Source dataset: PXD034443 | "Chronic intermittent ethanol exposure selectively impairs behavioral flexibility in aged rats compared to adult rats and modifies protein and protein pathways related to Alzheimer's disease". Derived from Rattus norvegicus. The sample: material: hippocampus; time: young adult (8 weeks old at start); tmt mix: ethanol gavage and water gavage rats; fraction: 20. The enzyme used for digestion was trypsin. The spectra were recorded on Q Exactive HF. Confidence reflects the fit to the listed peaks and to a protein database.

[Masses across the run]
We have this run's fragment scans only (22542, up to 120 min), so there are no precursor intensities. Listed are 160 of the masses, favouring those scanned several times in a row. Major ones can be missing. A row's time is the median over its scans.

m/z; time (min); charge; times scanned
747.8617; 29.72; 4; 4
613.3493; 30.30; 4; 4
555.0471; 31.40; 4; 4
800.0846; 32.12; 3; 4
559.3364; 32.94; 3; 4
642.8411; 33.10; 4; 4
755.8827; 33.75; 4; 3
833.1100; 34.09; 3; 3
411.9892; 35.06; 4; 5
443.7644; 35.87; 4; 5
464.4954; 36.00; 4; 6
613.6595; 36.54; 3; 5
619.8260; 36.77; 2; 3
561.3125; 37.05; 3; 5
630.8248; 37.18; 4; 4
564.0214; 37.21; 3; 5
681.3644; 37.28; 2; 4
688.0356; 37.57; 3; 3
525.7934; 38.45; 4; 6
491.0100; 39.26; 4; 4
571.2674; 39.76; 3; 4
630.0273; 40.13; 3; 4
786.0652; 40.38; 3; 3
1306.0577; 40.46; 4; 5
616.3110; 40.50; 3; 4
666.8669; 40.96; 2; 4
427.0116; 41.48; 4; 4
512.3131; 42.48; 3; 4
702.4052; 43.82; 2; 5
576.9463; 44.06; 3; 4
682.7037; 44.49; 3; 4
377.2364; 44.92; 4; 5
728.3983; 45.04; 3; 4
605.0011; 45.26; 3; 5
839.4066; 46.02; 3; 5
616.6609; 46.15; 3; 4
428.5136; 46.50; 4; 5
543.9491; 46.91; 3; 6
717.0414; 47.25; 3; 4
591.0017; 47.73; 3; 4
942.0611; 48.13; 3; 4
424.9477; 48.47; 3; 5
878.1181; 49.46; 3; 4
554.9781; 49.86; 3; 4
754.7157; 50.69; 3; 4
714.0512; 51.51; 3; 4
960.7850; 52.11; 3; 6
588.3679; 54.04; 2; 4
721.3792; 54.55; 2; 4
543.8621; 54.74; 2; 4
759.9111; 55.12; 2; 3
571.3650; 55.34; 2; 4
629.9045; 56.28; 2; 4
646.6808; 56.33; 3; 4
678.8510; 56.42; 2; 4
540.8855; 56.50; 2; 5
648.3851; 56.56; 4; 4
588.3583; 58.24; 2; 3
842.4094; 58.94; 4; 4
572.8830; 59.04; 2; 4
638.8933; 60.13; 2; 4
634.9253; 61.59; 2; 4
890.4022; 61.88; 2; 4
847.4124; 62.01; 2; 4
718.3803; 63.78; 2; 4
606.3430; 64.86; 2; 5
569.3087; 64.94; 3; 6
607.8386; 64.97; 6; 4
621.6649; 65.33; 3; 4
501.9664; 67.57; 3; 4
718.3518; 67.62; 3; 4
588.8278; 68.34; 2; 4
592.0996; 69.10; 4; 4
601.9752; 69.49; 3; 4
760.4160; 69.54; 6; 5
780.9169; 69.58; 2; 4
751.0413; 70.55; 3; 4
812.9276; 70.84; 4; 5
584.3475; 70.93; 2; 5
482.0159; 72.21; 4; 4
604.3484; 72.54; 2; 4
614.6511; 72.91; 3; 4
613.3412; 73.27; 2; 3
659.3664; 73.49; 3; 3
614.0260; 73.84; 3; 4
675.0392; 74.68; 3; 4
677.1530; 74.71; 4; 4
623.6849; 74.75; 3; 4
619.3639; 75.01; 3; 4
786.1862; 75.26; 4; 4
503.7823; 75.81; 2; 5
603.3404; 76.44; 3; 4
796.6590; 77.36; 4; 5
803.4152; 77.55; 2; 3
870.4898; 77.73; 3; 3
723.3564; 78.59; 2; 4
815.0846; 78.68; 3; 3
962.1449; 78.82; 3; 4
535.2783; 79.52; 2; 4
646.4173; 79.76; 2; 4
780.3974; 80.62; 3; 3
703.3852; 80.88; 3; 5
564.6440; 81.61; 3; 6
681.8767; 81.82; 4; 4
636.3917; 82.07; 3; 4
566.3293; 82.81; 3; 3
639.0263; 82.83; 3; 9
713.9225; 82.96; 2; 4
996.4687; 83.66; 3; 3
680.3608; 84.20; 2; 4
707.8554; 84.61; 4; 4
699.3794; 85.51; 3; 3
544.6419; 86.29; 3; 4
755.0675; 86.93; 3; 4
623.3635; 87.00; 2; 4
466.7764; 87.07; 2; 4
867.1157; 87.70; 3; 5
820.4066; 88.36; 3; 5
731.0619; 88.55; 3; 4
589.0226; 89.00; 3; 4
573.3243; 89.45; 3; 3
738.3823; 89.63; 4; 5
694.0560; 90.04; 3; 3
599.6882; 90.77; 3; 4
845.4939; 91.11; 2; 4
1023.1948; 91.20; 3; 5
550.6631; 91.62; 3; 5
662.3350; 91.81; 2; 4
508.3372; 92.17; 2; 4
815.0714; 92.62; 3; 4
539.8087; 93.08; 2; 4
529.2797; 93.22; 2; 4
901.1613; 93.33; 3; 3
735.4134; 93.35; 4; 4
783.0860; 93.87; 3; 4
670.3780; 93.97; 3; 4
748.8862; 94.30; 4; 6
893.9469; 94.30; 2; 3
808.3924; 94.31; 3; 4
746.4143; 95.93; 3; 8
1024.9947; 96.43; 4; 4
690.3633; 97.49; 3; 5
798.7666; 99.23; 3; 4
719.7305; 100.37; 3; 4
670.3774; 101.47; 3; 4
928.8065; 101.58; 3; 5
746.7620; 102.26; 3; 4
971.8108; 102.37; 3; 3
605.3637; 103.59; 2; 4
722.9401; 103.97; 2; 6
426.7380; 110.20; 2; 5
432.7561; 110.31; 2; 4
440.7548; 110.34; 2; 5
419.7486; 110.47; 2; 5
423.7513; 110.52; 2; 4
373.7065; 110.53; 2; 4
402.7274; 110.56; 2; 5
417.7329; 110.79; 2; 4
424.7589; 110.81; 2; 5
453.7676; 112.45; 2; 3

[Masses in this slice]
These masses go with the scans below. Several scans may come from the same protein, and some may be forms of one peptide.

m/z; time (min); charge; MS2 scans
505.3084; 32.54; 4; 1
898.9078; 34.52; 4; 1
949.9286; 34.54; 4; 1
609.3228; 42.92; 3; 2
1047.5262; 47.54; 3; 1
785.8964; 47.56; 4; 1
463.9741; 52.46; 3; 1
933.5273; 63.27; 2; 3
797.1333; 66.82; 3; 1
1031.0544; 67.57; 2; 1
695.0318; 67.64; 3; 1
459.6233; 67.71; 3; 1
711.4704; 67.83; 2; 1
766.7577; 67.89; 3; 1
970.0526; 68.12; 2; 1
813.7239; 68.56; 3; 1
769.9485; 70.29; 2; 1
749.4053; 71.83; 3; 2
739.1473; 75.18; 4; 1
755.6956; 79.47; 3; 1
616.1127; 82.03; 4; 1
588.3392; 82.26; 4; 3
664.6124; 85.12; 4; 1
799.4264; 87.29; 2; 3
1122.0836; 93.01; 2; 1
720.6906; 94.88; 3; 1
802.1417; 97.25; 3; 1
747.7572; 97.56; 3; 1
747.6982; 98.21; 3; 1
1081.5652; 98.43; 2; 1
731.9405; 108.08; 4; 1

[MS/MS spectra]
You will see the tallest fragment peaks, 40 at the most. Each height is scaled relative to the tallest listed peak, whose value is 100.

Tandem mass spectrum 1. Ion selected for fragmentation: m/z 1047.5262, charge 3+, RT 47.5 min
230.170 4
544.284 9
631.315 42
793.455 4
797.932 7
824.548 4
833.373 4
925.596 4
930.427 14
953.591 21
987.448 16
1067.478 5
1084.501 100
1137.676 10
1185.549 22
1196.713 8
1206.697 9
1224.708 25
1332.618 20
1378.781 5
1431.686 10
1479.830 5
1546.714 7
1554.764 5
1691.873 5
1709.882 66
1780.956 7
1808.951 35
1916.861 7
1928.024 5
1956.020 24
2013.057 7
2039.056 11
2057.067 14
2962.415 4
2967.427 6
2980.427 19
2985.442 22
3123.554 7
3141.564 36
Assignments: 544.284 (y5+), 631.315 (y6+), 833.373 (y8+), 930.427 (y9+), 987.448 (y10+), 1084.501 (y11+), 1185.549 (y12+), 1332.618 (y13+), 1431.686 (y14+), 1546.714 (y15+), 1916.861 (y19+), 824.548 (b2+), 953.591 (b3+), 1137.676 (b5+), 1224.708 (b6+), 1378.781 (b8+), 1479.830 (b9+), 797.932 (b10++), 1709.882 (b11+), 1808.951 (b12+), 1956.020 (b13+), 2057.067 (b14+), 1067.478 (y11-NH3+), 1206.697 (b6-H2O+), 1691.873 (b11-H2O+), 2039.056 (b14-H2O+), 925.596 (a3+), 1196.713 (a6+), 1780.956 (a12+), 1928.024 (a13+)
Best hit: [TMTpro]-SK[TMTpro]EPSSPGTDDVFTPGPSDSPGSQR, probability 99%

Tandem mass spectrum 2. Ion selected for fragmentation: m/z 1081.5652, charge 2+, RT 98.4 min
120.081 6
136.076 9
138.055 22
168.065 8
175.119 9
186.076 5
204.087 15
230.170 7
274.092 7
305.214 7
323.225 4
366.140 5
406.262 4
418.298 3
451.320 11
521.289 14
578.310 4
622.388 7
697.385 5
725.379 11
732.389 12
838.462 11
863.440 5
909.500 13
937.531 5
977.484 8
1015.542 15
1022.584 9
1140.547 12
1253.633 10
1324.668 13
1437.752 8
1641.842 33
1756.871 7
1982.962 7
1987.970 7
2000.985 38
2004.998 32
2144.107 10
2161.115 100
Assignments: 175.119 (y1+), 863.440 (y8+), 977.484 (y9+), 1140.547 (y10+), 1253.633 (y11+), 1324.668 (y12+), 1437.752 (y13+), 1641.842 (y15+), 1756.871 (y16+), 406.262 (b1+), 521.289 (b2+), 578.310 (b3+), 725.379 (b4+), 838.462 (b5+), 909.500 (b6+), 1022.584 (b7+), 697.385 (a4+), 120.081 (imm F), 136.076 (imm Y), 305.214 (cleaved tag)
Best hit: [TMTpro]-TDGFLALYNGLSASLC[Carbamidomethyl]R, probability 99%

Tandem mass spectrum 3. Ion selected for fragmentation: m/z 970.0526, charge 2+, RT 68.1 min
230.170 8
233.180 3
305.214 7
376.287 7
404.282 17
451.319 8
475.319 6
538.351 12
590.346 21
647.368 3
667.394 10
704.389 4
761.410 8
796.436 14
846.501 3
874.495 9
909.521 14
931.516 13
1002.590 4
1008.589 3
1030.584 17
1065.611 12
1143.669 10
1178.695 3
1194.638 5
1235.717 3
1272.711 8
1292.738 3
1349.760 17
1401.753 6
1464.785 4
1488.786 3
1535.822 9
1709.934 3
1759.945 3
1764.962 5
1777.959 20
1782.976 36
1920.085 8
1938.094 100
Assignments: 451.319 (y1+), 538.351 (y2+), 667.394 (y3+), 796.436 (y4+), 909.521 (y5+), 1008.589 (y6+), 1065.611 (y7+), 1178.695 (y8+), 1235.717 (y9+), 1292.738 (y10+), 1349.760 (y11+), 1464.785 (y12+), 1535.822 (y13+), 404.282 (b1+), 475.319 (b2+), 590.346 (b3+), 647.368 (b4+), 704.389 (b5+), 761.410 (b6+), 874.495 (b7+), 931.516 (b8+), 1030.584 (b9+), 1143.669 (b10+), 1272.711 (b11+), 1401.753 (b12+), 1488.786 (b13+), 376.287 (a1+), 846.501 (a7+), 1002.590 (a9+), 305.214 (cleaved tag)
Best hit: [TMTpro]-VADGGGLGVIEESK[TMTpro], probability 99%

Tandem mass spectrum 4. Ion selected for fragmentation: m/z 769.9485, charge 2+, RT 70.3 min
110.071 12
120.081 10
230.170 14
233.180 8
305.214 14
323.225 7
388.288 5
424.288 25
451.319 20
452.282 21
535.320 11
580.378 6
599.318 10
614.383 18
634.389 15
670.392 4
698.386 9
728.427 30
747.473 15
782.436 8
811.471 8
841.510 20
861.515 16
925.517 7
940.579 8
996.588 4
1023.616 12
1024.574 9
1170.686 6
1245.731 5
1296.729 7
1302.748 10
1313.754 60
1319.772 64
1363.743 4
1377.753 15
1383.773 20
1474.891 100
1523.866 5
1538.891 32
Assignments: 451.319 (y1+), 614.383 (y2+), 728.427 (y3+), 841.510 (y4+), 940.579 (y5+), 452.282 (b1+), 599.318 (b2+), 698.386 (b3+), 811.471 (b4+), 925.517 (b5+), 1023.616 (y6-CH4SO+), 535.320 (b2-CH4SO+), 634.389 (b3-CH4SO+), 747.473 (b4-CH4SO+), 861.515 (b5-CH4SO+), 1024.574 (b6-CH4SO+), 424.288 (a1+), 670.392 (a3+), 1538.891 (precursor+), 120.081 (imm F), 305.214 (cleaved tag)
Best hit: [TMTpro]-FM[Oxidation]VLNYK[TMTpro], probability 99%

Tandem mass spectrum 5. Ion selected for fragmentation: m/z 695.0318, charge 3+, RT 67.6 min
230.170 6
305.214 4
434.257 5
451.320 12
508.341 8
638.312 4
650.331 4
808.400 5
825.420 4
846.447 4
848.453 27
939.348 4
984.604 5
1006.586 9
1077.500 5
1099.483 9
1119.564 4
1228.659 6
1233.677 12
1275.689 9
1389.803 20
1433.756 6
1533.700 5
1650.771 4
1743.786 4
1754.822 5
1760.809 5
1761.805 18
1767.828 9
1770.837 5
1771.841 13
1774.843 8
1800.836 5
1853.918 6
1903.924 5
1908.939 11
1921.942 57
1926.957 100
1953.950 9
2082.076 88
Assignments: 451.320 (y1+), 984.604 (y6+), 1275.689 (y9+), 1433.756 (y11+), 825.420 (y13++), 434.257 (b1+), 650.331 (b3+), 808.400 (b5+), 1099.483 (b8+), 1533.700 (b12+), 305.214 (cleaved tag)
Best hit: [TMTpro]-ESESAPGDFSLSVK[TMTpro] and a sodium ion in place of a proton (+21.982 Da), position not fixed by the fragments, probability 40%

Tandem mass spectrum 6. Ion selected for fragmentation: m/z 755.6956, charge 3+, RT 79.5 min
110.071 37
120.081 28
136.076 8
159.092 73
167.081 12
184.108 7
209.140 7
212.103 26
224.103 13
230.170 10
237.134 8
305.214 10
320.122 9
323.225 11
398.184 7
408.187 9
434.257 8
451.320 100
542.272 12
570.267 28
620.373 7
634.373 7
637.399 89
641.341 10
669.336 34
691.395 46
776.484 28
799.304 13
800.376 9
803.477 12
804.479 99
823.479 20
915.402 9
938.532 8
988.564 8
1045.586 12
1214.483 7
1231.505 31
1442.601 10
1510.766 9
Assignments: 451.320 (y1+), 637.399 (y2+), 823.479 (y3+), 320.122 (b3+), 570.267 (b5+), 669.336 (b6+), 800.376 (b7+), 915.402 (b8+), 1231.505 (b11+), 1442.601 (b13+), 620.373 (y2-NH3+), 1214.483 (b11-NH3+), 542.272 (a5+), 641.341 (a6+), 184.108 (int PN-CO), 209.140 (int HV-CO), 212.103 (int PN), 237.134 (int HV), 398.184 (int PNW), 110.071 (imm H), 120.081 (imm F), 159.092 (imm W), 305.214 (cleaved tag)
Best hit: GDFIHVMDNSDPNWWK[TMTpro], probability 99%

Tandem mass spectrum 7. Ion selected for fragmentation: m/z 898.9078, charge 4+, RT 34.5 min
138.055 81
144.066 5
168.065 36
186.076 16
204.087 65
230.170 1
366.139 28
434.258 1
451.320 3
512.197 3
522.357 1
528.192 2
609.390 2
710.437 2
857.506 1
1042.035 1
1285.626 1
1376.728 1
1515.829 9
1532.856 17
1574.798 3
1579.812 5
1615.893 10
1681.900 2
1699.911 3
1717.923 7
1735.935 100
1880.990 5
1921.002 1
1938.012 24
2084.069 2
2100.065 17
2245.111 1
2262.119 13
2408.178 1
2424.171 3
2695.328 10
Assignments: 451.320 (y1+), 522.357 (y2+), 609.390 (y3+), 710.437 (y4+), 857.506 (y5+), 434.258 (b1+), 138.055 (oxonium HexNAc fragment), 144.066 (oxonium HexNAc fragment), 168.065 (oxonium HexNAc-2H2O), 186.076 (oxonium HexNAc-H2O), 204.087 (oxonium HexNAc), 366.139 (oxonium HexHexNAc), 512.197 (oxonium HexHexNAcFuc), 528.192 (oxonium Hex2HexNAc), 1532.856 (Y0+), 1735.935 (Y1+)
Best hit: [TMTpro]-EQNFTSAK[TMTpro], glycosylated (about 2060 Da of glycan, composition uncertain), probability 90%

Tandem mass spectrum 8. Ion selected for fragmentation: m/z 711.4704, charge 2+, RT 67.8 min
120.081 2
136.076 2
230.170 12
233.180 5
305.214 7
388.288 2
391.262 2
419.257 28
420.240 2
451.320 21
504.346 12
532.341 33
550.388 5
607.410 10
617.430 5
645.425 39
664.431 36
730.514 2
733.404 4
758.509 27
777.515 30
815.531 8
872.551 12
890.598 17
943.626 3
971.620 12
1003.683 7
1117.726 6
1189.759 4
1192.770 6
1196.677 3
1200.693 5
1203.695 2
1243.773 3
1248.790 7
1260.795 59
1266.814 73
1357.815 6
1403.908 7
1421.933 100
Assignments: 451.320 (y1+), 550.388 (y2+), 607.410 (y3+), 664.431 (y4+), 777.515 (y5+), 890.598 (y6+), 1003.683 (y7+), 419.257 (b1+), 532.341 (b2+), 645.425 (b3+), 758.509 (b4+), 815.531 (b5+), 872.551 (b6+), 971.620 (b7+), 391.262 (a1+), 504.346 (a2+), 617.430 (a3+), 730.514 (a4+), 943.626 (a7+), 1421.933 (precursor+), 305.214 (cleaved tag)
Best hit: [TMTpro]-NIILGGVK[TMTpro], probability 99%

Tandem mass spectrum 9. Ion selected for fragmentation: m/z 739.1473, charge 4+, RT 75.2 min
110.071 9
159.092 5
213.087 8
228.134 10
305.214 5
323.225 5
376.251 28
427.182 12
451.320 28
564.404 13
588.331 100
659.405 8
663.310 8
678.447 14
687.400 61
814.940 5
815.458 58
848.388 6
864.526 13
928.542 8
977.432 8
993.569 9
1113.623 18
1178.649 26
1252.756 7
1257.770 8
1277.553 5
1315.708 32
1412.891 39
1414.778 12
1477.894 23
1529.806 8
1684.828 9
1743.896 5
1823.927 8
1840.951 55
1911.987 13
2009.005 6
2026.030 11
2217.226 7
Assignments: 451.320 (y1+), 564.404 (y2+), 678.447 (y3+), 864.526 (y4+), 993.569 (y5+), 1178.649 (y7+), 1315.708 (y8+), 1414.778 (y9+), 1529.806 (y10+), 814.940 (y11++), 1743.896 (y12+), 1840.951 (y13+), 1911.987 (y14+), 2026.030 (y15+), 376.251 (b1+), 588.331 (b3+), 687.400 (b4+), 815.458 (b5+), 928.542 (b6+), 1113.623 (b8+), 1823.927 (y13-NH3+), 2009.005 (y15-NH3+), 659.405 (a4+), 213.087 (int PD), 228.134 (int VQ), 427.182 (int PDVD), 663.310 (int PDVDVH), 110.071 (imm H), 159.092 (imm W), 305.214 (cleaved tag)
Best hit: [TMTpro]-APDVQLNAPDVDVHGQEWNLK[TMTpro], probability 99%

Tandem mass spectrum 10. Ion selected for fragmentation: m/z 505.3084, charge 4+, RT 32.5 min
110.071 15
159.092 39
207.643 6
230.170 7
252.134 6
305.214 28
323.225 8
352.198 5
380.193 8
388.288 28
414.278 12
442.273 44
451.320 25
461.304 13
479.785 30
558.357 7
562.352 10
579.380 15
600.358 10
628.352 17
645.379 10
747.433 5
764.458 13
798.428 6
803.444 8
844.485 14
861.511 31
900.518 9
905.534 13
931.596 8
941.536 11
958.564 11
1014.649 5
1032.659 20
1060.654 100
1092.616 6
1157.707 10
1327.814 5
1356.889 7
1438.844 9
Assignments: 451.320 (y1+), 579.380 (y2+), 764.458 (y4+), 861.511 (y5+), 958.564 (y6+), 479.785 (y6++), 442.273 (b1+), 628.352 (b2+), 1060.654 (b3+), 1157.707 (b4+), 562.352 (y2-NH3+), 747.433 (y4-NH3+), 844.485 (y5-NH3+), 941.536 (y6-NH3+), 414.278 (a1+), 600.358 (a2+), 1032.659 (a3+), 252.134 (int PPG), 380.193 (int PPGQ), 110.071 (imm H), 159.092 (imm W), 305.214 (cleaved tag)
Best hit: [TMTpro]-HWK[TMTpro]PPGQQK[TMTpro], probability 99%

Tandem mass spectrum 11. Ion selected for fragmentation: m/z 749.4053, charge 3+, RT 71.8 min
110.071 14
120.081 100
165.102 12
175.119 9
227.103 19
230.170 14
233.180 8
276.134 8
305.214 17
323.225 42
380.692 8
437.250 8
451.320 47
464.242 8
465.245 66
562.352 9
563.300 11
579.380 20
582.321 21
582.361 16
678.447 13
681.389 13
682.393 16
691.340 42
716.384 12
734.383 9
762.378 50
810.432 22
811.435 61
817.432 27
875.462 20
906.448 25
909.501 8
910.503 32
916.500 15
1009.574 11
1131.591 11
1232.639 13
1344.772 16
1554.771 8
Assignments: 451.320 (y1+), 579.380 (y2+), 678.447 (y3+), 582.321 (b3+), 681.389 (b4+), 810.432 (b5+), 909.501 (b6+), 562.352 (y2-NH3+), 305.214 (cleaved tag)
Best hit: [TMTpro]-GGYVEVVNMDAEVQK[TMTpro], probability 99%

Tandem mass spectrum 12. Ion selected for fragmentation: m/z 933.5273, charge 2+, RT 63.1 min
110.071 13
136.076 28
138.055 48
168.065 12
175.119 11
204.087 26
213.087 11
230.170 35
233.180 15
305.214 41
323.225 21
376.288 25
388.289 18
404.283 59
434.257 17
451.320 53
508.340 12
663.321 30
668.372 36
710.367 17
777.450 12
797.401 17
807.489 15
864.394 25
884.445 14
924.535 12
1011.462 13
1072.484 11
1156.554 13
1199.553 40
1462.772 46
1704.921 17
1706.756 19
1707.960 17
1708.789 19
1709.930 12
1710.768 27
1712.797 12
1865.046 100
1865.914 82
Assignments: 451.320 (y1+), 508.340 (y2+), 807.489 (y5+), 1462.772 (y11+), 404.283 (b1+), 376.288 (a1+), 305.214 (cleaved tag)
Best hit: [TMTpro]-VPDVNTEGLEGK[TMTpro], probability 90%

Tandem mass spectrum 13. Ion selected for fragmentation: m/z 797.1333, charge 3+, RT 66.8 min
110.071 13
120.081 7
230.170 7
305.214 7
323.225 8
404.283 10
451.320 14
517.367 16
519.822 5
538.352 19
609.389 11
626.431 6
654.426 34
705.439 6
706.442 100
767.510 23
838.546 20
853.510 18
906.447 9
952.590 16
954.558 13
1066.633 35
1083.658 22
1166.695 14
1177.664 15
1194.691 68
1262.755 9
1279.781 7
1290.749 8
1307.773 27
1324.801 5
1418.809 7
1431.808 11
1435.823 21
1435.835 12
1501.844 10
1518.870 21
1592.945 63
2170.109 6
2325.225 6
Assignments: 451.320 (y1+), 538.352 (y2+), 609.389 (y3+), 706.442 (y4+), 853.510 (y5+), 954.558 (y6+), 404.283 (b1+), 517.367 (b2+), 654.426 (b3+), 767.510 (b4+), 838.546 (b5+), 952.590 (b6+), 1066.633 (b7+), 1194.691 (b8+), 1307.773 (b9+), 1435.835 (b10+), 1177.664 (b8-NH3+), 1290.749 (b9-NH3+), 1418.809 (b10-NH3+), 1518.870 (b11-H2O+), 626.431 (a3+), 1166.695 (a8+), 1279.781 (a9+), 110.071 (imm H), 120.081 (imm F), 305.214 (cleaved tag)
Best hit: [TMTpro]-VLHLANNQLQTFPASK[TMTpro], probability 99%

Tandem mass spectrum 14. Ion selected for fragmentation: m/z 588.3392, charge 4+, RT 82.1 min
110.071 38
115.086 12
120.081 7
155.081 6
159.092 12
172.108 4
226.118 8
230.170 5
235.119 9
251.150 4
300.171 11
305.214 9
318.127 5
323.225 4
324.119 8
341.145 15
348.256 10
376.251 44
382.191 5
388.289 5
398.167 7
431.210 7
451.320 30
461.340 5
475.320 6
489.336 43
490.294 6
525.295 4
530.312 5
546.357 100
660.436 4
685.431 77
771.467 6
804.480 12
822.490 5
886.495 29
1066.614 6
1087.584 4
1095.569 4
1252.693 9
Assignments: 451.320 (y1+), 685.431 (y3+), 822.490 (y4+), 1066.614 (y6+), 1252.693 (y7+), 376.251 (b1+), 489.336 (b2+), 546.357 (b3+), 771.467 (b5+), 886.495 (b6+), 804.480 (y4-H2O+), 525.295 (y6-NH3++), 348.256 (a1+), 461.340 (a2+), 155.081 (int GP), 226.118 (int PQ), 235.119 (int HP), 251.150 (int LH), 300.171 (int LW), 318.127 (int WM), 341.145 (int PQD), 382.191 (int MLH), 398.167 (int GPQD), 431.210 (int LWM), 110.071 (imm H), 159.092 (imm W), 305.214 (cleaved tag)
Best hit: [TMTpro]-ALGPQDVLWMLHPHK[TMTpro], probability 99%

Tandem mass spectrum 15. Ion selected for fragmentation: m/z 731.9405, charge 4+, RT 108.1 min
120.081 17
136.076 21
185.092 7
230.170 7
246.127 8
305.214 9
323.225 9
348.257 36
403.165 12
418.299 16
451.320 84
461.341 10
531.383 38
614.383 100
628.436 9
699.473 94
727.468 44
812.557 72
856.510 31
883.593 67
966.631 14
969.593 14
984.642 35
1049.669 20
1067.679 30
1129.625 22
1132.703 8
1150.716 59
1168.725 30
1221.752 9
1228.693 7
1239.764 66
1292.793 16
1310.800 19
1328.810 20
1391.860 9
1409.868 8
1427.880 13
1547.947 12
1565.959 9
Assignments: 451.320 (y1+), 614.383 (y2+), 727.468 (y3+), 856.510 (y4+), 969.593 (y5+), 1129.625 (y6+), 1228.693 (y7+), 418.299 (b1+), 531.383 (b2+), 628.436 (b3+), 699.473 (b4+), 812.557 (b5+), 883.593 (b6+), 984.642 (b7+), 1328.810 (b11+), 1427.880 (b12+), 966.631 (b7-H2O+), 1067.679 (b8-H2O+), 1168.725 (b9-H2O+), 1239.764 (b10-H2O+), 1310.800 (b11-H2O+), 1409.868 (b12-H2O+), 1565.959 (b14-H2O+), 403.165 (int C[Carbamidomethyl]LE), 136.076 (imm Y), 305.214 (cleaved tag)
Best hit: [TMTpro]-IIPAIATTTAAVVGLVC[Carbamidomethyl]LELYK[TMTpro], probability 99%

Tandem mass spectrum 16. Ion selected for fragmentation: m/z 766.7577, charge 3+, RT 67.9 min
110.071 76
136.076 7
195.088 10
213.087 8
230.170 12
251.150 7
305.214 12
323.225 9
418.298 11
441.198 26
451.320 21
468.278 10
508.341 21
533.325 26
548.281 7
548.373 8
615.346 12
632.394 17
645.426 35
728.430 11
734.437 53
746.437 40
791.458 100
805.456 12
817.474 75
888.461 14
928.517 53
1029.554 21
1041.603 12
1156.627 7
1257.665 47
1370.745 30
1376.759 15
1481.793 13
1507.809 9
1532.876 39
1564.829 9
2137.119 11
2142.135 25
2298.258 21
Assignments: 451.320 (y1+), 508.341 (y2+), 734.437 (y4+), 791.458 (y5+), 928.517 (y6+), 1041.603 (y7+), 1156.627 (y8+), 1481.793 (y11+), 418.298 (b1+), 533.325 (b2+), 632.394 (b3+), 746.437 (b4+), 817.474 (b5+), 1029.554 (b7+), 1257.665 (b9+), 1370.745 (b10+), 1507.809 (b11+), 1564.829 (b12+), 728.430 (b4-H2O+), 2298.258 (precursor+), 195.088 (int HG), 213.087 (int PD), 251.150 (int IH), 441.198 (int PDID), 110.071 (imm H), 305.214 (cleaved tag)
Best hit: [TMTpro]-LDVNAPDIDIHGPEGK[TMTpro], probability 99%

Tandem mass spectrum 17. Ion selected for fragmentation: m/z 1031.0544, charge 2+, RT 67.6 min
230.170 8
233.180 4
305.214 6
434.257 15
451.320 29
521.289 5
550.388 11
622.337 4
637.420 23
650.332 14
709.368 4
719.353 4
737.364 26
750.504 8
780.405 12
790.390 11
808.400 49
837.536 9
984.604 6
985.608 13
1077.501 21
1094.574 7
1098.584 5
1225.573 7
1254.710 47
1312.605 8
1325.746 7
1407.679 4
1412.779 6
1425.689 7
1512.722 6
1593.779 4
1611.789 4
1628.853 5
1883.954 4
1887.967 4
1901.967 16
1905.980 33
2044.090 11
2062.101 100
Assignments: 451.320 (y1+), 550.388 (y2+), 637.420 (y3+), 750.504 (y4+), 837.536 (y5+), 984.604 (y6+), 434.257 (b1+), 521.289 (b2+), 650.332 (b3+), 737.364 (b4+), 808.400 (b5+), 1077.501 (b8+), 719.353 (b4-H2O+), 790.390 (b5-H2O+), 622.337 (a3+), 709.368 (a4+), 780.405 (a5+), 305.214 (cleaved tag)
Best hit: [TMTpro]-ESESAPGDFSLSVK[TMTpro], probability 99%

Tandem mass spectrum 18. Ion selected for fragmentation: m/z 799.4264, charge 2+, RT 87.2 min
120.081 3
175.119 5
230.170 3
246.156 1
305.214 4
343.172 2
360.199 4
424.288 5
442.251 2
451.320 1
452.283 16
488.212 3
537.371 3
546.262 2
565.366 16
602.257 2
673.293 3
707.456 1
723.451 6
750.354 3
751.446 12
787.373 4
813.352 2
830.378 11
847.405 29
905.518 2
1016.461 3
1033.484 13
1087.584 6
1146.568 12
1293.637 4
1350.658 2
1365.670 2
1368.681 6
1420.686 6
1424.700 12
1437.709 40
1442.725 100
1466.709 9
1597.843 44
Assignments: 175.119 (y1+), 246.156 (y2+), 360.199 (y3+), 546.262 (y5+), 750.354 (y7+), 847.405 (y8+), 1033.484 (y9+), 1146.568 (y10+), 452.283 (b1+), 565.366 (b2+), 751.446 (b3+), 905.518 (b5+), 343.172 (y3-NH3+), 830.378 (y8-NH3+), 1016.461 (y9-NH3+), 424.288 (a1+), 537.371 (a2+), 723.451 (a3+), 1597.843 (precursor+), 488.212 (int PGFGE), 602.257 (int PGFGEN), 120.081 (imm F), 305.214 (cleaved tag)
Best hit: [TMTpro]-FLWPGFGENAR, probability 99%

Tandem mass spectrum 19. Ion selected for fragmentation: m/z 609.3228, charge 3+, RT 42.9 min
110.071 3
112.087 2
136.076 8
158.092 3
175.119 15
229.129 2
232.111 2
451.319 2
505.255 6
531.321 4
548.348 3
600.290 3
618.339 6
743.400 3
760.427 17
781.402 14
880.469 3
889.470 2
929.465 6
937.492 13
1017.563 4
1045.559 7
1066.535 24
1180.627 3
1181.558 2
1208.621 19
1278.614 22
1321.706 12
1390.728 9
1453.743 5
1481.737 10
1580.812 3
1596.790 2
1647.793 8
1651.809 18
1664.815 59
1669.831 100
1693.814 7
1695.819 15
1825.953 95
Assignments: 175.119 (y1+), 505.255 (y4+), 618.339 (y5+), 781.402 (y6+), 880.469 (y7+), 937.492 (y8+), 1066.535 (y9+), 1181.558 (y10+), 1278.614 (y11+), 548.348 (b2+), 760.427 (b4+), 889.470 (b5+), 1045.559 (b7+), 1208.621 (b8+), 1321.706 (b9+), 1481.737 (b10+), 1580.812 (b11+), 158.092 (y1-NH3+), 229.129 (y2-NH3+), 531.321 (b2-NH3+), 743.400 (b4-NH3+), 929.465 (b6-NH3+), 1017.563 (a7+), 1180.627 (a8+), 1453.743 (a10+), 1825.953 (precursor+), 112.087 (imm R-NH3), 136.076 (imm Y)
Best hit: [TMTpro]-SRPDEGVYIC[Carbamidomethyl]VAR, probability 99%

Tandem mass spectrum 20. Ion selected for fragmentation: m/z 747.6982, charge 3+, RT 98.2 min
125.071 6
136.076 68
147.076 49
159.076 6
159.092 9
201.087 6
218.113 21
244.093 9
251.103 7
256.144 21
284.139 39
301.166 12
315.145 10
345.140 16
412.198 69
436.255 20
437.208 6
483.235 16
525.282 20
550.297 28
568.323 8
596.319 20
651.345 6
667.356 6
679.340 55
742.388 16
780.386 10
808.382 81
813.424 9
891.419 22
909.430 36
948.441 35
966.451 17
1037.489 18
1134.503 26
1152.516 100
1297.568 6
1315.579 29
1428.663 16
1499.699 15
Assignments: 147.076 (y1+), 218.113 (y2+), 742.388 (y6+), 813.424 (y7+), 436.255 (b1+), 550.297 (b2+), 679.340 (b3+), 808.382 (b4+), 909.430 (b5+), 966.451 (b6+), 1037.489 (b7+), 1152.516 (b8+), 1315.579 (b9+), 1428.663 (b10+), 1499.699 (b11+), 201.087 (y2-NH3+), 891.419 (b5-H2O+), 948.441 (b6-H2O+), 1134.503 (b8-H2O+), 1297.568 (b9-H2O+), 651.345 (a3+), 780.386 (a4+), 159.076 (int TG), 244.093 (int NE), 256.144 (int PW-CO), 284.139 (int PW), 315.145 (int WQ), 345.140 (int TGAD), 412.198 (int PWQ), 483.235 (int APWQ), 525.282 (int PWQL), 596.319 (int PWQLA), 136.076 (imm Y), 159.092 (imm W)
Best hit: [TMTpro]-MNEETGADYLAPWQLAQ, probability 99%

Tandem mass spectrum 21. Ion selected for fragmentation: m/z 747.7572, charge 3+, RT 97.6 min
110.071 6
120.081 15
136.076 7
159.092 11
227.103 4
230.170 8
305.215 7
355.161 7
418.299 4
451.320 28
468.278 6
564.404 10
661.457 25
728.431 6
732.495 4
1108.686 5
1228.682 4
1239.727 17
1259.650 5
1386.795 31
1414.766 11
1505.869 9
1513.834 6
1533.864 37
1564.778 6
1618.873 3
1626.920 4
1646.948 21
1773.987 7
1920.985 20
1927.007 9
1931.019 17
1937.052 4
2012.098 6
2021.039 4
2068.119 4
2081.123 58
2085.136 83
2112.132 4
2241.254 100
Assignments: 451.320 (y1+), 564.404 (y2+), 1414.766 (y11+), 1513.834 (y12+), 1626.920 (y13+), 1773.987 (y14+), 468.278 (b1+), 728.431 (b3+), 1564.778 (b12+), 2241.254 (precursor+), 120.081 (imm F), 136.076 (imm Y), 305.215 (cleaved tag)
Best hit: [TMTpro]-YFLVGAGAIGC[Carbamidomethyl]ELLK[TMTpro] + a sodium ion in place of a proton (+21.982 Da) (site open), probability 90%

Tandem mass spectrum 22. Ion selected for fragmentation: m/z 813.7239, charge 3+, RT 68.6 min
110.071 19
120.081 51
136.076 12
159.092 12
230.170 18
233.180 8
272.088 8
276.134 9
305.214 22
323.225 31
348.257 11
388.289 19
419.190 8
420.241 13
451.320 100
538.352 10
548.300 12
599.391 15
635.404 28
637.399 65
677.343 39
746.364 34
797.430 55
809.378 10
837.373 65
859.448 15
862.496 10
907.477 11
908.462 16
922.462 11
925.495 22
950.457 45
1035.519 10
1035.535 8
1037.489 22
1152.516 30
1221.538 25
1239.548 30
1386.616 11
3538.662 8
Assignments: 451.320 (y1+), 637.399 (y2+), 797.430 (y3+), 925.495 (y4+), 420.241 (b1+), 548.300 (b2+), 677.343 (b3+), 837.373 (b4+), 950.457 (b5+), 1037.489 (b6+), 1152.516 (b7+), 1239.548 (b8+), 1386.616 (b9+), 907.477 (y4-H2O+), 908.462 (y4-NH3+), 1221.538 (b8-H2O+), 809.378 (a4+), 922.462 (a5+), 276.134 (int FQ), 120.081 (imm F), 159.092 (imm W), 305.214 (cleaved tag)
Best hit: [TMTpro]-DQEC[Carbamidomethyl]ISDSFQQC[Carbamidomethyl]WK[TMTpro], probability 99%

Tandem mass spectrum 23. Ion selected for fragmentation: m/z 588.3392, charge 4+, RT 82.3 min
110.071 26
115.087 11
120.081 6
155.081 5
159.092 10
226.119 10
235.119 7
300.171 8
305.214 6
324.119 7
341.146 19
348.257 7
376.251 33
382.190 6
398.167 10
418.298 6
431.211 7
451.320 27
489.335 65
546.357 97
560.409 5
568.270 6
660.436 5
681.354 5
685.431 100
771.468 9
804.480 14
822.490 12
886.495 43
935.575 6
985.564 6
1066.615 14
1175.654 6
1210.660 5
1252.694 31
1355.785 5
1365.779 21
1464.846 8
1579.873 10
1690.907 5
Same precursor as scan 14 and at about the same time. Shared peaks include that scan's b3+, b5+, b6+, y1+, y3+, y4+, y6+ and y7+.
Assignments: 451.320 (y1+), 685.431 (y3+), 822.490 (y4+), 935.575 (y5+), 1066.615 (y6+), 1252.694 (y7+), 1365.779 (y8+), 1464.846 (y9+), 1579.873 (y10+), 376.251 (b1+), 489.335 (b2+), 546.357 (b3+), 771.468 (b5+), 886.495 (b6+), 985.564 (b7+), 804.480 (y4-H2O+), 1690.907 (y11-NH3+), 348.257 (a1+), 155.081 (int GP), 226.119 (int PQ), 235.119 (int HP), 300.171 (int LW), 341.146 (int PQD), 382.190 (int MLH), 398.167 (int GPQD), 431.211 (int LWM), 568.270 (int WMLH), 110.071 (imm H), 159.092 (imm W), 305.214 (cleaved tag)
Best hit: [TMTpro]-ALGPQDVLWMLHPHK[TMTpro], probability 99%

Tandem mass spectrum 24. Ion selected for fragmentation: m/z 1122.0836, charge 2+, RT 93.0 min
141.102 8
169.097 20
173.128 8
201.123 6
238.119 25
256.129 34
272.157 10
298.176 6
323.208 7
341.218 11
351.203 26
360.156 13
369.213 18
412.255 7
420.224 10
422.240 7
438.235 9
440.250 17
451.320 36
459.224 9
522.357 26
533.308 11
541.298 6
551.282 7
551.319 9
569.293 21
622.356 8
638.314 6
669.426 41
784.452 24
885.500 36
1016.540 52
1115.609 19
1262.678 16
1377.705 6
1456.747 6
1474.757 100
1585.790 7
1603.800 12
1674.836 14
Assignments: 451.320 (y1+), 522.357 (y2+), 669.426 (y3+), 784.452 (y4+), 885.500 (y5+), 1016.540 (y6+), 1115.609 (y7+), 1262.678 (y8+), 1377.705 (y9+), 1474.757 (y10+), 1603.800 (y11+), 1674.836 (y12+), 201.123 (b2+), 298.176 (b3+), 369.213 (b4+), 1456.747 (y10-H2O+), 1585.790 (y11-H2O+), 351.203 (b4-H2O+), 438.235 (b5-H2O+), 551.319 (b6-H2O+), 622.356 (b7-H2O+), 173.128 (a2+), 341.218 (a4+), 141.102 (int PA-CO), 169.097 (int PA), 238.119 (int PAS-H2O), 256.129 (int PAS), 360.156 (int PDF), 440.250 (int PASLA), 459.224 (int PDFV), 569.293 (int PASLAE)
Best hit: SLPASLAEPDFVMTDFAK[TMTpro], probability 99%

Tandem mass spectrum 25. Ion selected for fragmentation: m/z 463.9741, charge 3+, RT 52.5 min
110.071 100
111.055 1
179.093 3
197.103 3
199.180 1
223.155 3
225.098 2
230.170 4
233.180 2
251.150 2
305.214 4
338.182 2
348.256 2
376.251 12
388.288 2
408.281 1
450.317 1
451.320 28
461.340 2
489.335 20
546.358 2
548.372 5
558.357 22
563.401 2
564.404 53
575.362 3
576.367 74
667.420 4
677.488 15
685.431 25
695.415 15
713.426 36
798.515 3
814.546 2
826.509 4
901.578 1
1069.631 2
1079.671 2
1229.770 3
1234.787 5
Assignments: 451.320 (y1+), 564.404 (y2+), 677.488 (y3+), 814.546 (y4+), 901.578 (y5+), 376.251 (b1+), 489.335 (b2+), 576.367 (b3+), 713.426 (b4+), 826.509 (b5+), 558.357 (b3-H2O+), 695.415 (b4-H2O+), 348.256 (a1+), 461.340 (a2+), 548.372 (a3+), 685.431 (a4+), 798.515 (a5+), 197.103 (int SH-CO), 223.155 (int HI-CO), 225.098 (int SH), 251.150 (int HI), 338.182 (int LSH), 110.071 (imm H), 305.214 (cleaved tag)
Best hit: [TMTpro]-ALSHILK[TMTpro], probability 99%

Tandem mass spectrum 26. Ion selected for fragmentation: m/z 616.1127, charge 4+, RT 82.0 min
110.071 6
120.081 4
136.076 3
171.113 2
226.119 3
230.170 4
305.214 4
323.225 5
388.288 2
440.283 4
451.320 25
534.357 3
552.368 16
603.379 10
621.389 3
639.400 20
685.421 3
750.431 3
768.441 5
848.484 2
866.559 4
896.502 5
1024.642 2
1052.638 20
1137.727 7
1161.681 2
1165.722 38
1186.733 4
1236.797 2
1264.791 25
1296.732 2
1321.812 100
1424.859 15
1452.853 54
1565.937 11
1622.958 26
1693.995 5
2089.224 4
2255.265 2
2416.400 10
Assignments: 451.320 (y1+), 552.368 (y2+), 639.400 (y3+), 768.441 (y4+), 896.502 (y6+), 866.559 (b2+), 1052.638 (b3+), 1165.722 (b4+), 1264.791 (b5+), 1321.812 (b6+), 1452.853 (b7+), 1565.937 (b8+), 1622.958 (b9+), 1693.995 (b10+), 534.357 (y2-H2O+), 621.389 (y3-H2O+), 750.431 (y4-H2O+), 1024.642 (a3+), 1137.727 (a4+), 1236.797 (a5+), 1424.859 (a7+), 171.113 (int LG), 305.214 (cleaved tag)
Best hit: [TMTpro]-K[TMTpro]EWLVGMLGAESTK[TMTpro], probability 99%

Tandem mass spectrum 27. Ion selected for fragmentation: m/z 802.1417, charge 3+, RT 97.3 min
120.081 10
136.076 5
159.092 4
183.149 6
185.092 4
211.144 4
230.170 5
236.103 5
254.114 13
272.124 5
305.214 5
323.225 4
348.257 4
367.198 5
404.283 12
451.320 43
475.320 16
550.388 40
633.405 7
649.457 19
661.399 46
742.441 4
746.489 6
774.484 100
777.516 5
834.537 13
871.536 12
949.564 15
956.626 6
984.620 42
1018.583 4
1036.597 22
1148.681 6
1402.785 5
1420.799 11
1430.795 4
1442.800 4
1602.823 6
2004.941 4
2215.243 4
Assignments: 451.320 (y1+), 550.388 (y2+), 649.457 (y3+), 777.516 (y4+), 834.537 (y5+), 949.564 (y6+), 1036.597 (y7+), 1420.799 (y11+), 404.283 (b1+), 475.320 (b2+), 661.399 (b3+), 774.484 (b4+), 871.536 (b5+), 984.620 (b6+), 1018.583 (y7-H2O+), 1402.785 (y11-H2O+), 633.405 (a3+), 746.489 (a4+), 956.626 (a6+), 183.149 (int LP-CO), 185.092 (int PS), 211.144 (int LP), 254.114 (int PSS-H2O), 272.124 (int PSS), 159.092 (imm W), 305.214 (cleaved tag)
Best hit: [TMTpro]-VAWLPLPSSLSN[Deamidated]GQVVK[TMTpro], probability 99%

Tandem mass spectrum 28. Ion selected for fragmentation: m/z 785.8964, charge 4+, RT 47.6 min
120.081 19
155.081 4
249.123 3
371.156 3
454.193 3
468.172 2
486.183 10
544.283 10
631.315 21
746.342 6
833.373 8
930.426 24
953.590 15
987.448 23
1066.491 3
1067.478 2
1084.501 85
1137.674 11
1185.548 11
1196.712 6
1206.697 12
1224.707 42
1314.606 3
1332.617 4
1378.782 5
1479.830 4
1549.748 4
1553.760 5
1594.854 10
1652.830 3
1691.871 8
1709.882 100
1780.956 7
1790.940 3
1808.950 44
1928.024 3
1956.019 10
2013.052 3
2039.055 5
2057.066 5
The same neutral mass as scan 1, in a different charge state and at about the same time. The peaks in common include scan 1's y5+, y6+, y8+, y9+, y10+, y11+, y12+ and y13+.
Assignments: 544.283 (y5+), 631.315 (y6+), 746.342 (y7+), 833.373 (y8+), 930.426 (y9+), 987.448 (y10+), 1084.501 (y11+), 1185.548 (y12+), 1332.617 (y13+), 953.590 (b3+), 1137.674 (b5+), 1224.707 (b6+), 1378.782 (b8+), 1479.830 (b9+), 1594.854 (b10+), 1709.882 (b11+), 1808.950 (b12+), 1956.019 (b13+), 2057.066 (b14+), 1066.491 (y11-H2O+), 1067.478 (y11-NH3+), 1314.606 (y13-H2O+), 1206.697 (b6-H2O+), 1691.871 (b11-H2O+), 1790.940 (b12-H2O+), 2039.055 (b14-H2O+), 1196.712 (a6+), 1780.956 (a12+), 1928.024 (a13+), 155.081 (int PG), 249.123 (int FT), 371.156 (int PGTD), 454.193 (int PGPSD), 486.183 (int PGTDD), 120.081 (imm F)
Best hit: [TMTpro]-SK[TMTpro]EPSSPGTDDVFTPGPSDSPGSQR, probability 99%

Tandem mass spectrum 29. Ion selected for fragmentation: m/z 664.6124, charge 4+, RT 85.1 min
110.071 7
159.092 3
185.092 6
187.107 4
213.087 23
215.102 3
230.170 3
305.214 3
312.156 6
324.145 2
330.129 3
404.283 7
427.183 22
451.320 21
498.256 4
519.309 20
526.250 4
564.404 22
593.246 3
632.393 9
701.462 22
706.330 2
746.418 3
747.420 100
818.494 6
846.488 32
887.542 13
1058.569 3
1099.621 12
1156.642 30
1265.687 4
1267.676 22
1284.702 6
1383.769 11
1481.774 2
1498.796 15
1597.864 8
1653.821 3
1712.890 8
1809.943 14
Assignments: 451.320 (y1+), 564.404 (y2+), 701.462 (y3+), 887.542 (y4+), 1099.621 (y6+), 1156.642 (y7+), 1284.702 (y8+), 1383.769 (y9+), 1498.796 (y10+), 1597.864 (y11+), 1712.890 (y12+), 1809.943 (y13+), 404.283 (b1+), 519.309 (b2+), 632.393 (b3+), 747.420 (b4+), 846.488 (b5+), 1058.569 (b7+), 1267.676 (y8-NH3+), 1481.774 (b11-H2O+), 818.494 (a5+), 185.092 (int PD-CO), 187.107 (int DV-CO), 213.087 (int PD), 215.102 (int DV), 312.156 (int DVP), 324.145 (int WH), 330.129 (int DVD), 427.183 (int DVPD), 526.250 (int PDVDV), 110.071 (imm H), 159.092 (imm W), 305.214 (cleaved tag)
Best hit: [TMTpro]-VDIDVPDVDVQGPDWHLK[TMTpro], probability 99%

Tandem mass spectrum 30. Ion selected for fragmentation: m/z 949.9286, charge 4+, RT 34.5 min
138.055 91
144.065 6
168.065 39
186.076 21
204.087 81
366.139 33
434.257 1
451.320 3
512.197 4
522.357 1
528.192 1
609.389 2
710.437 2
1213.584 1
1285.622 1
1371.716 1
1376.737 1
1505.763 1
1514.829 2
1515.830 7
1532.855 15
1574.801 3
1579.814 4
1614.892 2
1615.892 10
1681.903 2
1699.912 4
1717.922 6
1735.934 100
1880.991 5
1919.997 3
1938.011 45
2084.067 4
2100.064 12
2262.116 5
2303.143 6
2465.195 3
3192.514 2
Assignments: 451.320 (y1+), 522.357 (y2+), 609.389 (y3+), 710.437 (y4+), 434.257 (b1+), 138.055 (oxonium HexNAc fragment), 144.065 (oxonium HexNAc fragment), 168.065 (oxonium HexNAc-2H2O), 186.076 (oxonium HexNAc-H2O), 204.087 (oxonium HexNAc), 366.139 (oxonium HexHexNAc), 512.197 (oxonium HexHexNAcFuc), 528.192 (oxonium Hex2HexNAc), 1532.855 (Y0+), 1735.934 (Y1+)
Best hit: [TMTpro]-EQNFTSAK[TMTpro] carrying about 2264 Da of N-glycan of unsettled composition, probability 90%

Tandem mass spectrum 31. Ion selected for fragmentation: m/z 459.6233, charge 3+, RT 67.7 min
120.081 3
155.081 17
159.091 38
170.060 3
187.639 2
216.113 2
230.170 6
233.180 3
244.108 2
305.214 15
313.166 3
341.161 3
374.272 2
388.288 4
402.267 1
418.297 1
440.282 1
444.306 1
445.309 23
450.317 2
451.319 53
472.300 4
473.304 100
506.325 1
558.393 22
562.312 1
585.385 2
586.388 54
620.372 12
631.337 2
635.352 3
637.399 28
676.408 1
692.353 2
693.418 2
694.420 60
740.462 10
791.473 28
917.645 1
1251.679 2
Assignments: 451.319 (y1+), 637.399 (y2+), 694.420 (y3+), 791.473 (y4+), 402.267 (b1+), 473.304 (b2+), 586.388 (b3+), 740.462 (b5+), 620.372 (y2-NH3+), 676.408 (y3-H2O+), 374.272 (a1+), 445.309 (a2+), 558.393 (a3+), 155.081 (int PG), 216.113 (int GW-CO), 244.108 (int GW), 341.161 (int PGW), 159.091 (imm W), 305.214 (cleaved tag)
Best hit: [TMTpro]-PALPGWK[TMTpro], probability 99%

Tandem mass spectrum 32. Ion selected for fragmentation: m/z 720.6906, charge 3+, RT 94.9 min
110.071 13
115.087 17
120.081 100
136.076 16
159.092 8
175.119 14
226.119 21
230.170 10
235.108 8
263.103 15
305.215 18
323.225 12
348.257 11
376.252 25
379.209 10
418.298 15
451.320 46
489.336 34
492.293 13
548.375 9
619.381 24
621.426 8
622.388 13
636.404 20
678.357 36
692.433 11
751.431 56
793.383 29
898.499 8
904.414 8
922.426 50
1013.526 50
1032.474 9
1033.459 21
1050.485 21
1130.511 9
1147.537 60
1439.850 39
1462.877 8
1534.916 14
Assignments: 175.119 (y1+), 379.209 (y3+), 492.293 (y4+), 678.357 (y6+), 793.383 (y7+), 922.426 (y8+), 1050.485 (y9+), 1147.537 (y10+), 376.252 (b1+), 489.336 (b2+), 636.404 (b3+), 751.431 (b4+), 898.499 (b5+), 1013.526 (b6+), 904.414 (y8-H2O+), 1032.474 (y9-H2O+), 1033.459 (y9-NH3+), 1130.511 (y10-NH3+), 348.257 (a1+), 226.119 (int PQ), 235.108 (int FD-CO), 263.103 (int FD), 120.081 (imm F), 305.215 (cleaved tag)
Best hit: [TMTpro]-ALFDFDPQEDGELGFR, probability 99%

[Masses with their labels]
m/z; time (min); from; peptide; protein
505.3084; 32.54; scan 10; [TMTpro]-HWK[TMTpro]PPGQQK[TMTpro]; Robo1
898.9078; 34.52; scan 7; [TMTpro]-EQNFTSAK[TMTpro] with an N-glycan of about 2060 Da, composition not settled; Cd47 (or a close relative)
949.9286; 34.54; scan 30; [TMTpro]-EQNFTSAK[TMTpro] carrying about 2264 Da of N-glycan of unsettled composition; Cd47 (or a close relative)
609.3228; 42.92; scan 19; [TMTpro]-SRPDEGVYIC[Carbamidomethyl]VAR; Robo1
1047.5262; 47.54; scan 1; [TMTpro]-SK[TMTpro]EPSSPGTDDVFTPGPSDSPGSQR; Slc9a1
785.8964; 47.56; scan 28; [TMTpro]-SK[TMTpro]EPSSPGTDDVFTPGPSDSPGSQR; Slc9a1
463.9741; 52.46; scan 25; [TMTpro]-ALSHILK[TMTpro]; Otud6b
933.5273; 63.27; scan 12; [TMTpro]-VPDVNTEGLEGK[TMTpro]; Ahnak
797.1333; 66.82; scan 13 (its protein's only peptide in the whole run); [TMTpro]-VLHLANNQLQTFPASK[TMTpro]; Phlpp2 (rests on one peptide)
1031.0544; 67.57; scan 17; [TMTpro]-ESESAPGDFSLSVK[TMTpro]; Grb2
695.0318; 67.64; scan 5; [TMTpro]-ESESAPGDFSLSVK[TMTpro] with a sodium ion in place of a proton (+21.982 Da) (unlocalised) (only a guess); Grb2, if the peptide is right
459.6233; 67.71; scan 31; [TMTpro]-PALPGWK[TMTpro]; Pck2
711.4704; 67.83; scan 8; [TMTpro]-NIILGGVK[TMTpro]; Uba1
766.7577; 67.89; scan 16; [TMTpro]-LDVNAPDIDIHGPEGK[TMTpro]; Ahnak
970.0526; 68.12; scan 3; [TMTpro]-VADGGGLGVIEESK[TMTpro]; Ptgr2
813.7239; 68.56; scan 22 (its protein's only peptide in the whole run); [TMTpro]-DQEC[Carbamidomethyl]ISDSFQQC[Carbamidomethyl]WK[TMTpro]; Trip4 (rests on one peptide)
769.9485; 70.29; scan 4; [TMTpro]-FM[Oxidation]VLNYK[TMTpro]; Ptgr2
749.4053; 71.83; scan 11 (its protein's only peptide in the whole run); [TMTpro]-GGYVEVVNMDAEVQK[TMTpro]; Gpt (rests on one peptide)
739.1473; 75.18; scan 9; [TMTpro]-APDVQLNAPDVDVHGQEWNLK[TMTpro]; Ahnak
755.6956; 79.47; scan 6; GDFIHVMDNSDPNWWK[TMTpro]; Grb2
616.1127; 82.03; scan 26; [TMTpro]-K[TMTpro]EWLVGMLGAESTK[TMTpro]; Top2b
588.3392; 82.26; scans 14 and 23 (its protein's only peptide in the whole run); [TMTpro]-ALGPQDVLWMLHPHK[TMTpro]; Fcsk (rests on one peptide)
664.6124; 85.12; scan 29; [TMTpro]-VDIDVPDVDVQGPDWHLK[TMTpro]; Ahnak
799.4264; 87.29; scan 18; [TMTpro]-FLWPGFGENAR; Pck2
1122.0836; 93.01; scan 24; SLPASLAEPDFVMTDFAK[TMTpro]; Uba1
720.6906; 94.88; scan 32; [TMTpro]-ALFDFDPQEDGELGFR; Grb2
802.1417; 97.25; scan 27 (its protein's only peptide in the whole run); [TMTpro]-VAWLPLPSSLSN[Deamidated]GQVVK[TMTpro]; Igdcc4 (rests on one peptide)
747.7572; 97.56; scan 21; [TMTpro]-YFLVGAGAIGC[Carbamidomethyl]ELLK[TMTpro] plus a sodium ion in place of a proton (+21.982 Da), site not determined; Uba1
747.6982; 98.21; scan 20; [TMTpro]-MNEETGADYLAPWQLAQ; Ptgr2
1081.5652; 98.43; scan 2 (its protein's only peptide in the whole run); [TMTpro]-TDGFLALYNGLSASLC[Carbamidomethyl]R; Slc25a10 (rests on one peptide)
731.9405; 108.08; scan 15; [TMTpro]-IIPAIATTTAAVVGLVC[Carbamidomethyl]LELYK[TMTpro]; Uba1

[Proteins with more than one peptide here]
- Scans 3, 4 and 20: 3 peptides of Prostaglandin reductase 2 (Ptgr2, Q5BK81). These scans cover residues 56-86 and 287-293 of its 351 residues.
- Scans 6, 17 and 32: 3 peptides of Growth factor receptor-bound protein 2 (Grb2, P62994). These scans cover residues 87-100, 163-178 and 180-195 of its 217 residues. Scan 5 may belong here too.
- Scans 8, 15, 21 and 24: 4 peptides of Ubiquitin-like modifier-activating enzyme 1 (Uba1, Q5U300). These scans cover residues 90-97, 305-322, 471-485 and 890-911 of its 1058 residues.
- Scans 9, 12, 16 and 29: 4 peptides of AHNAK nucleoprotein (Ahnak, A0ABK0LFP9). These scans cover residues 947-958, 1387-1404, 2695-2710 and 2888-2908 of its 5678 residues.
- Scans 10 and 19: 2 peptides of Roundabout homolog 1 (Robo1, O55005). These scans cover residues 138-150 and 1098-1106 of its 1651 residues.
- Scans 18 and 31: 2 peptides of Phosphoenolpyruvate carboxykinase [GTP], mitochondrial (Pck2, F1LQJ7). These scans cover residues 343-349 and 570-580 of its 667 residues.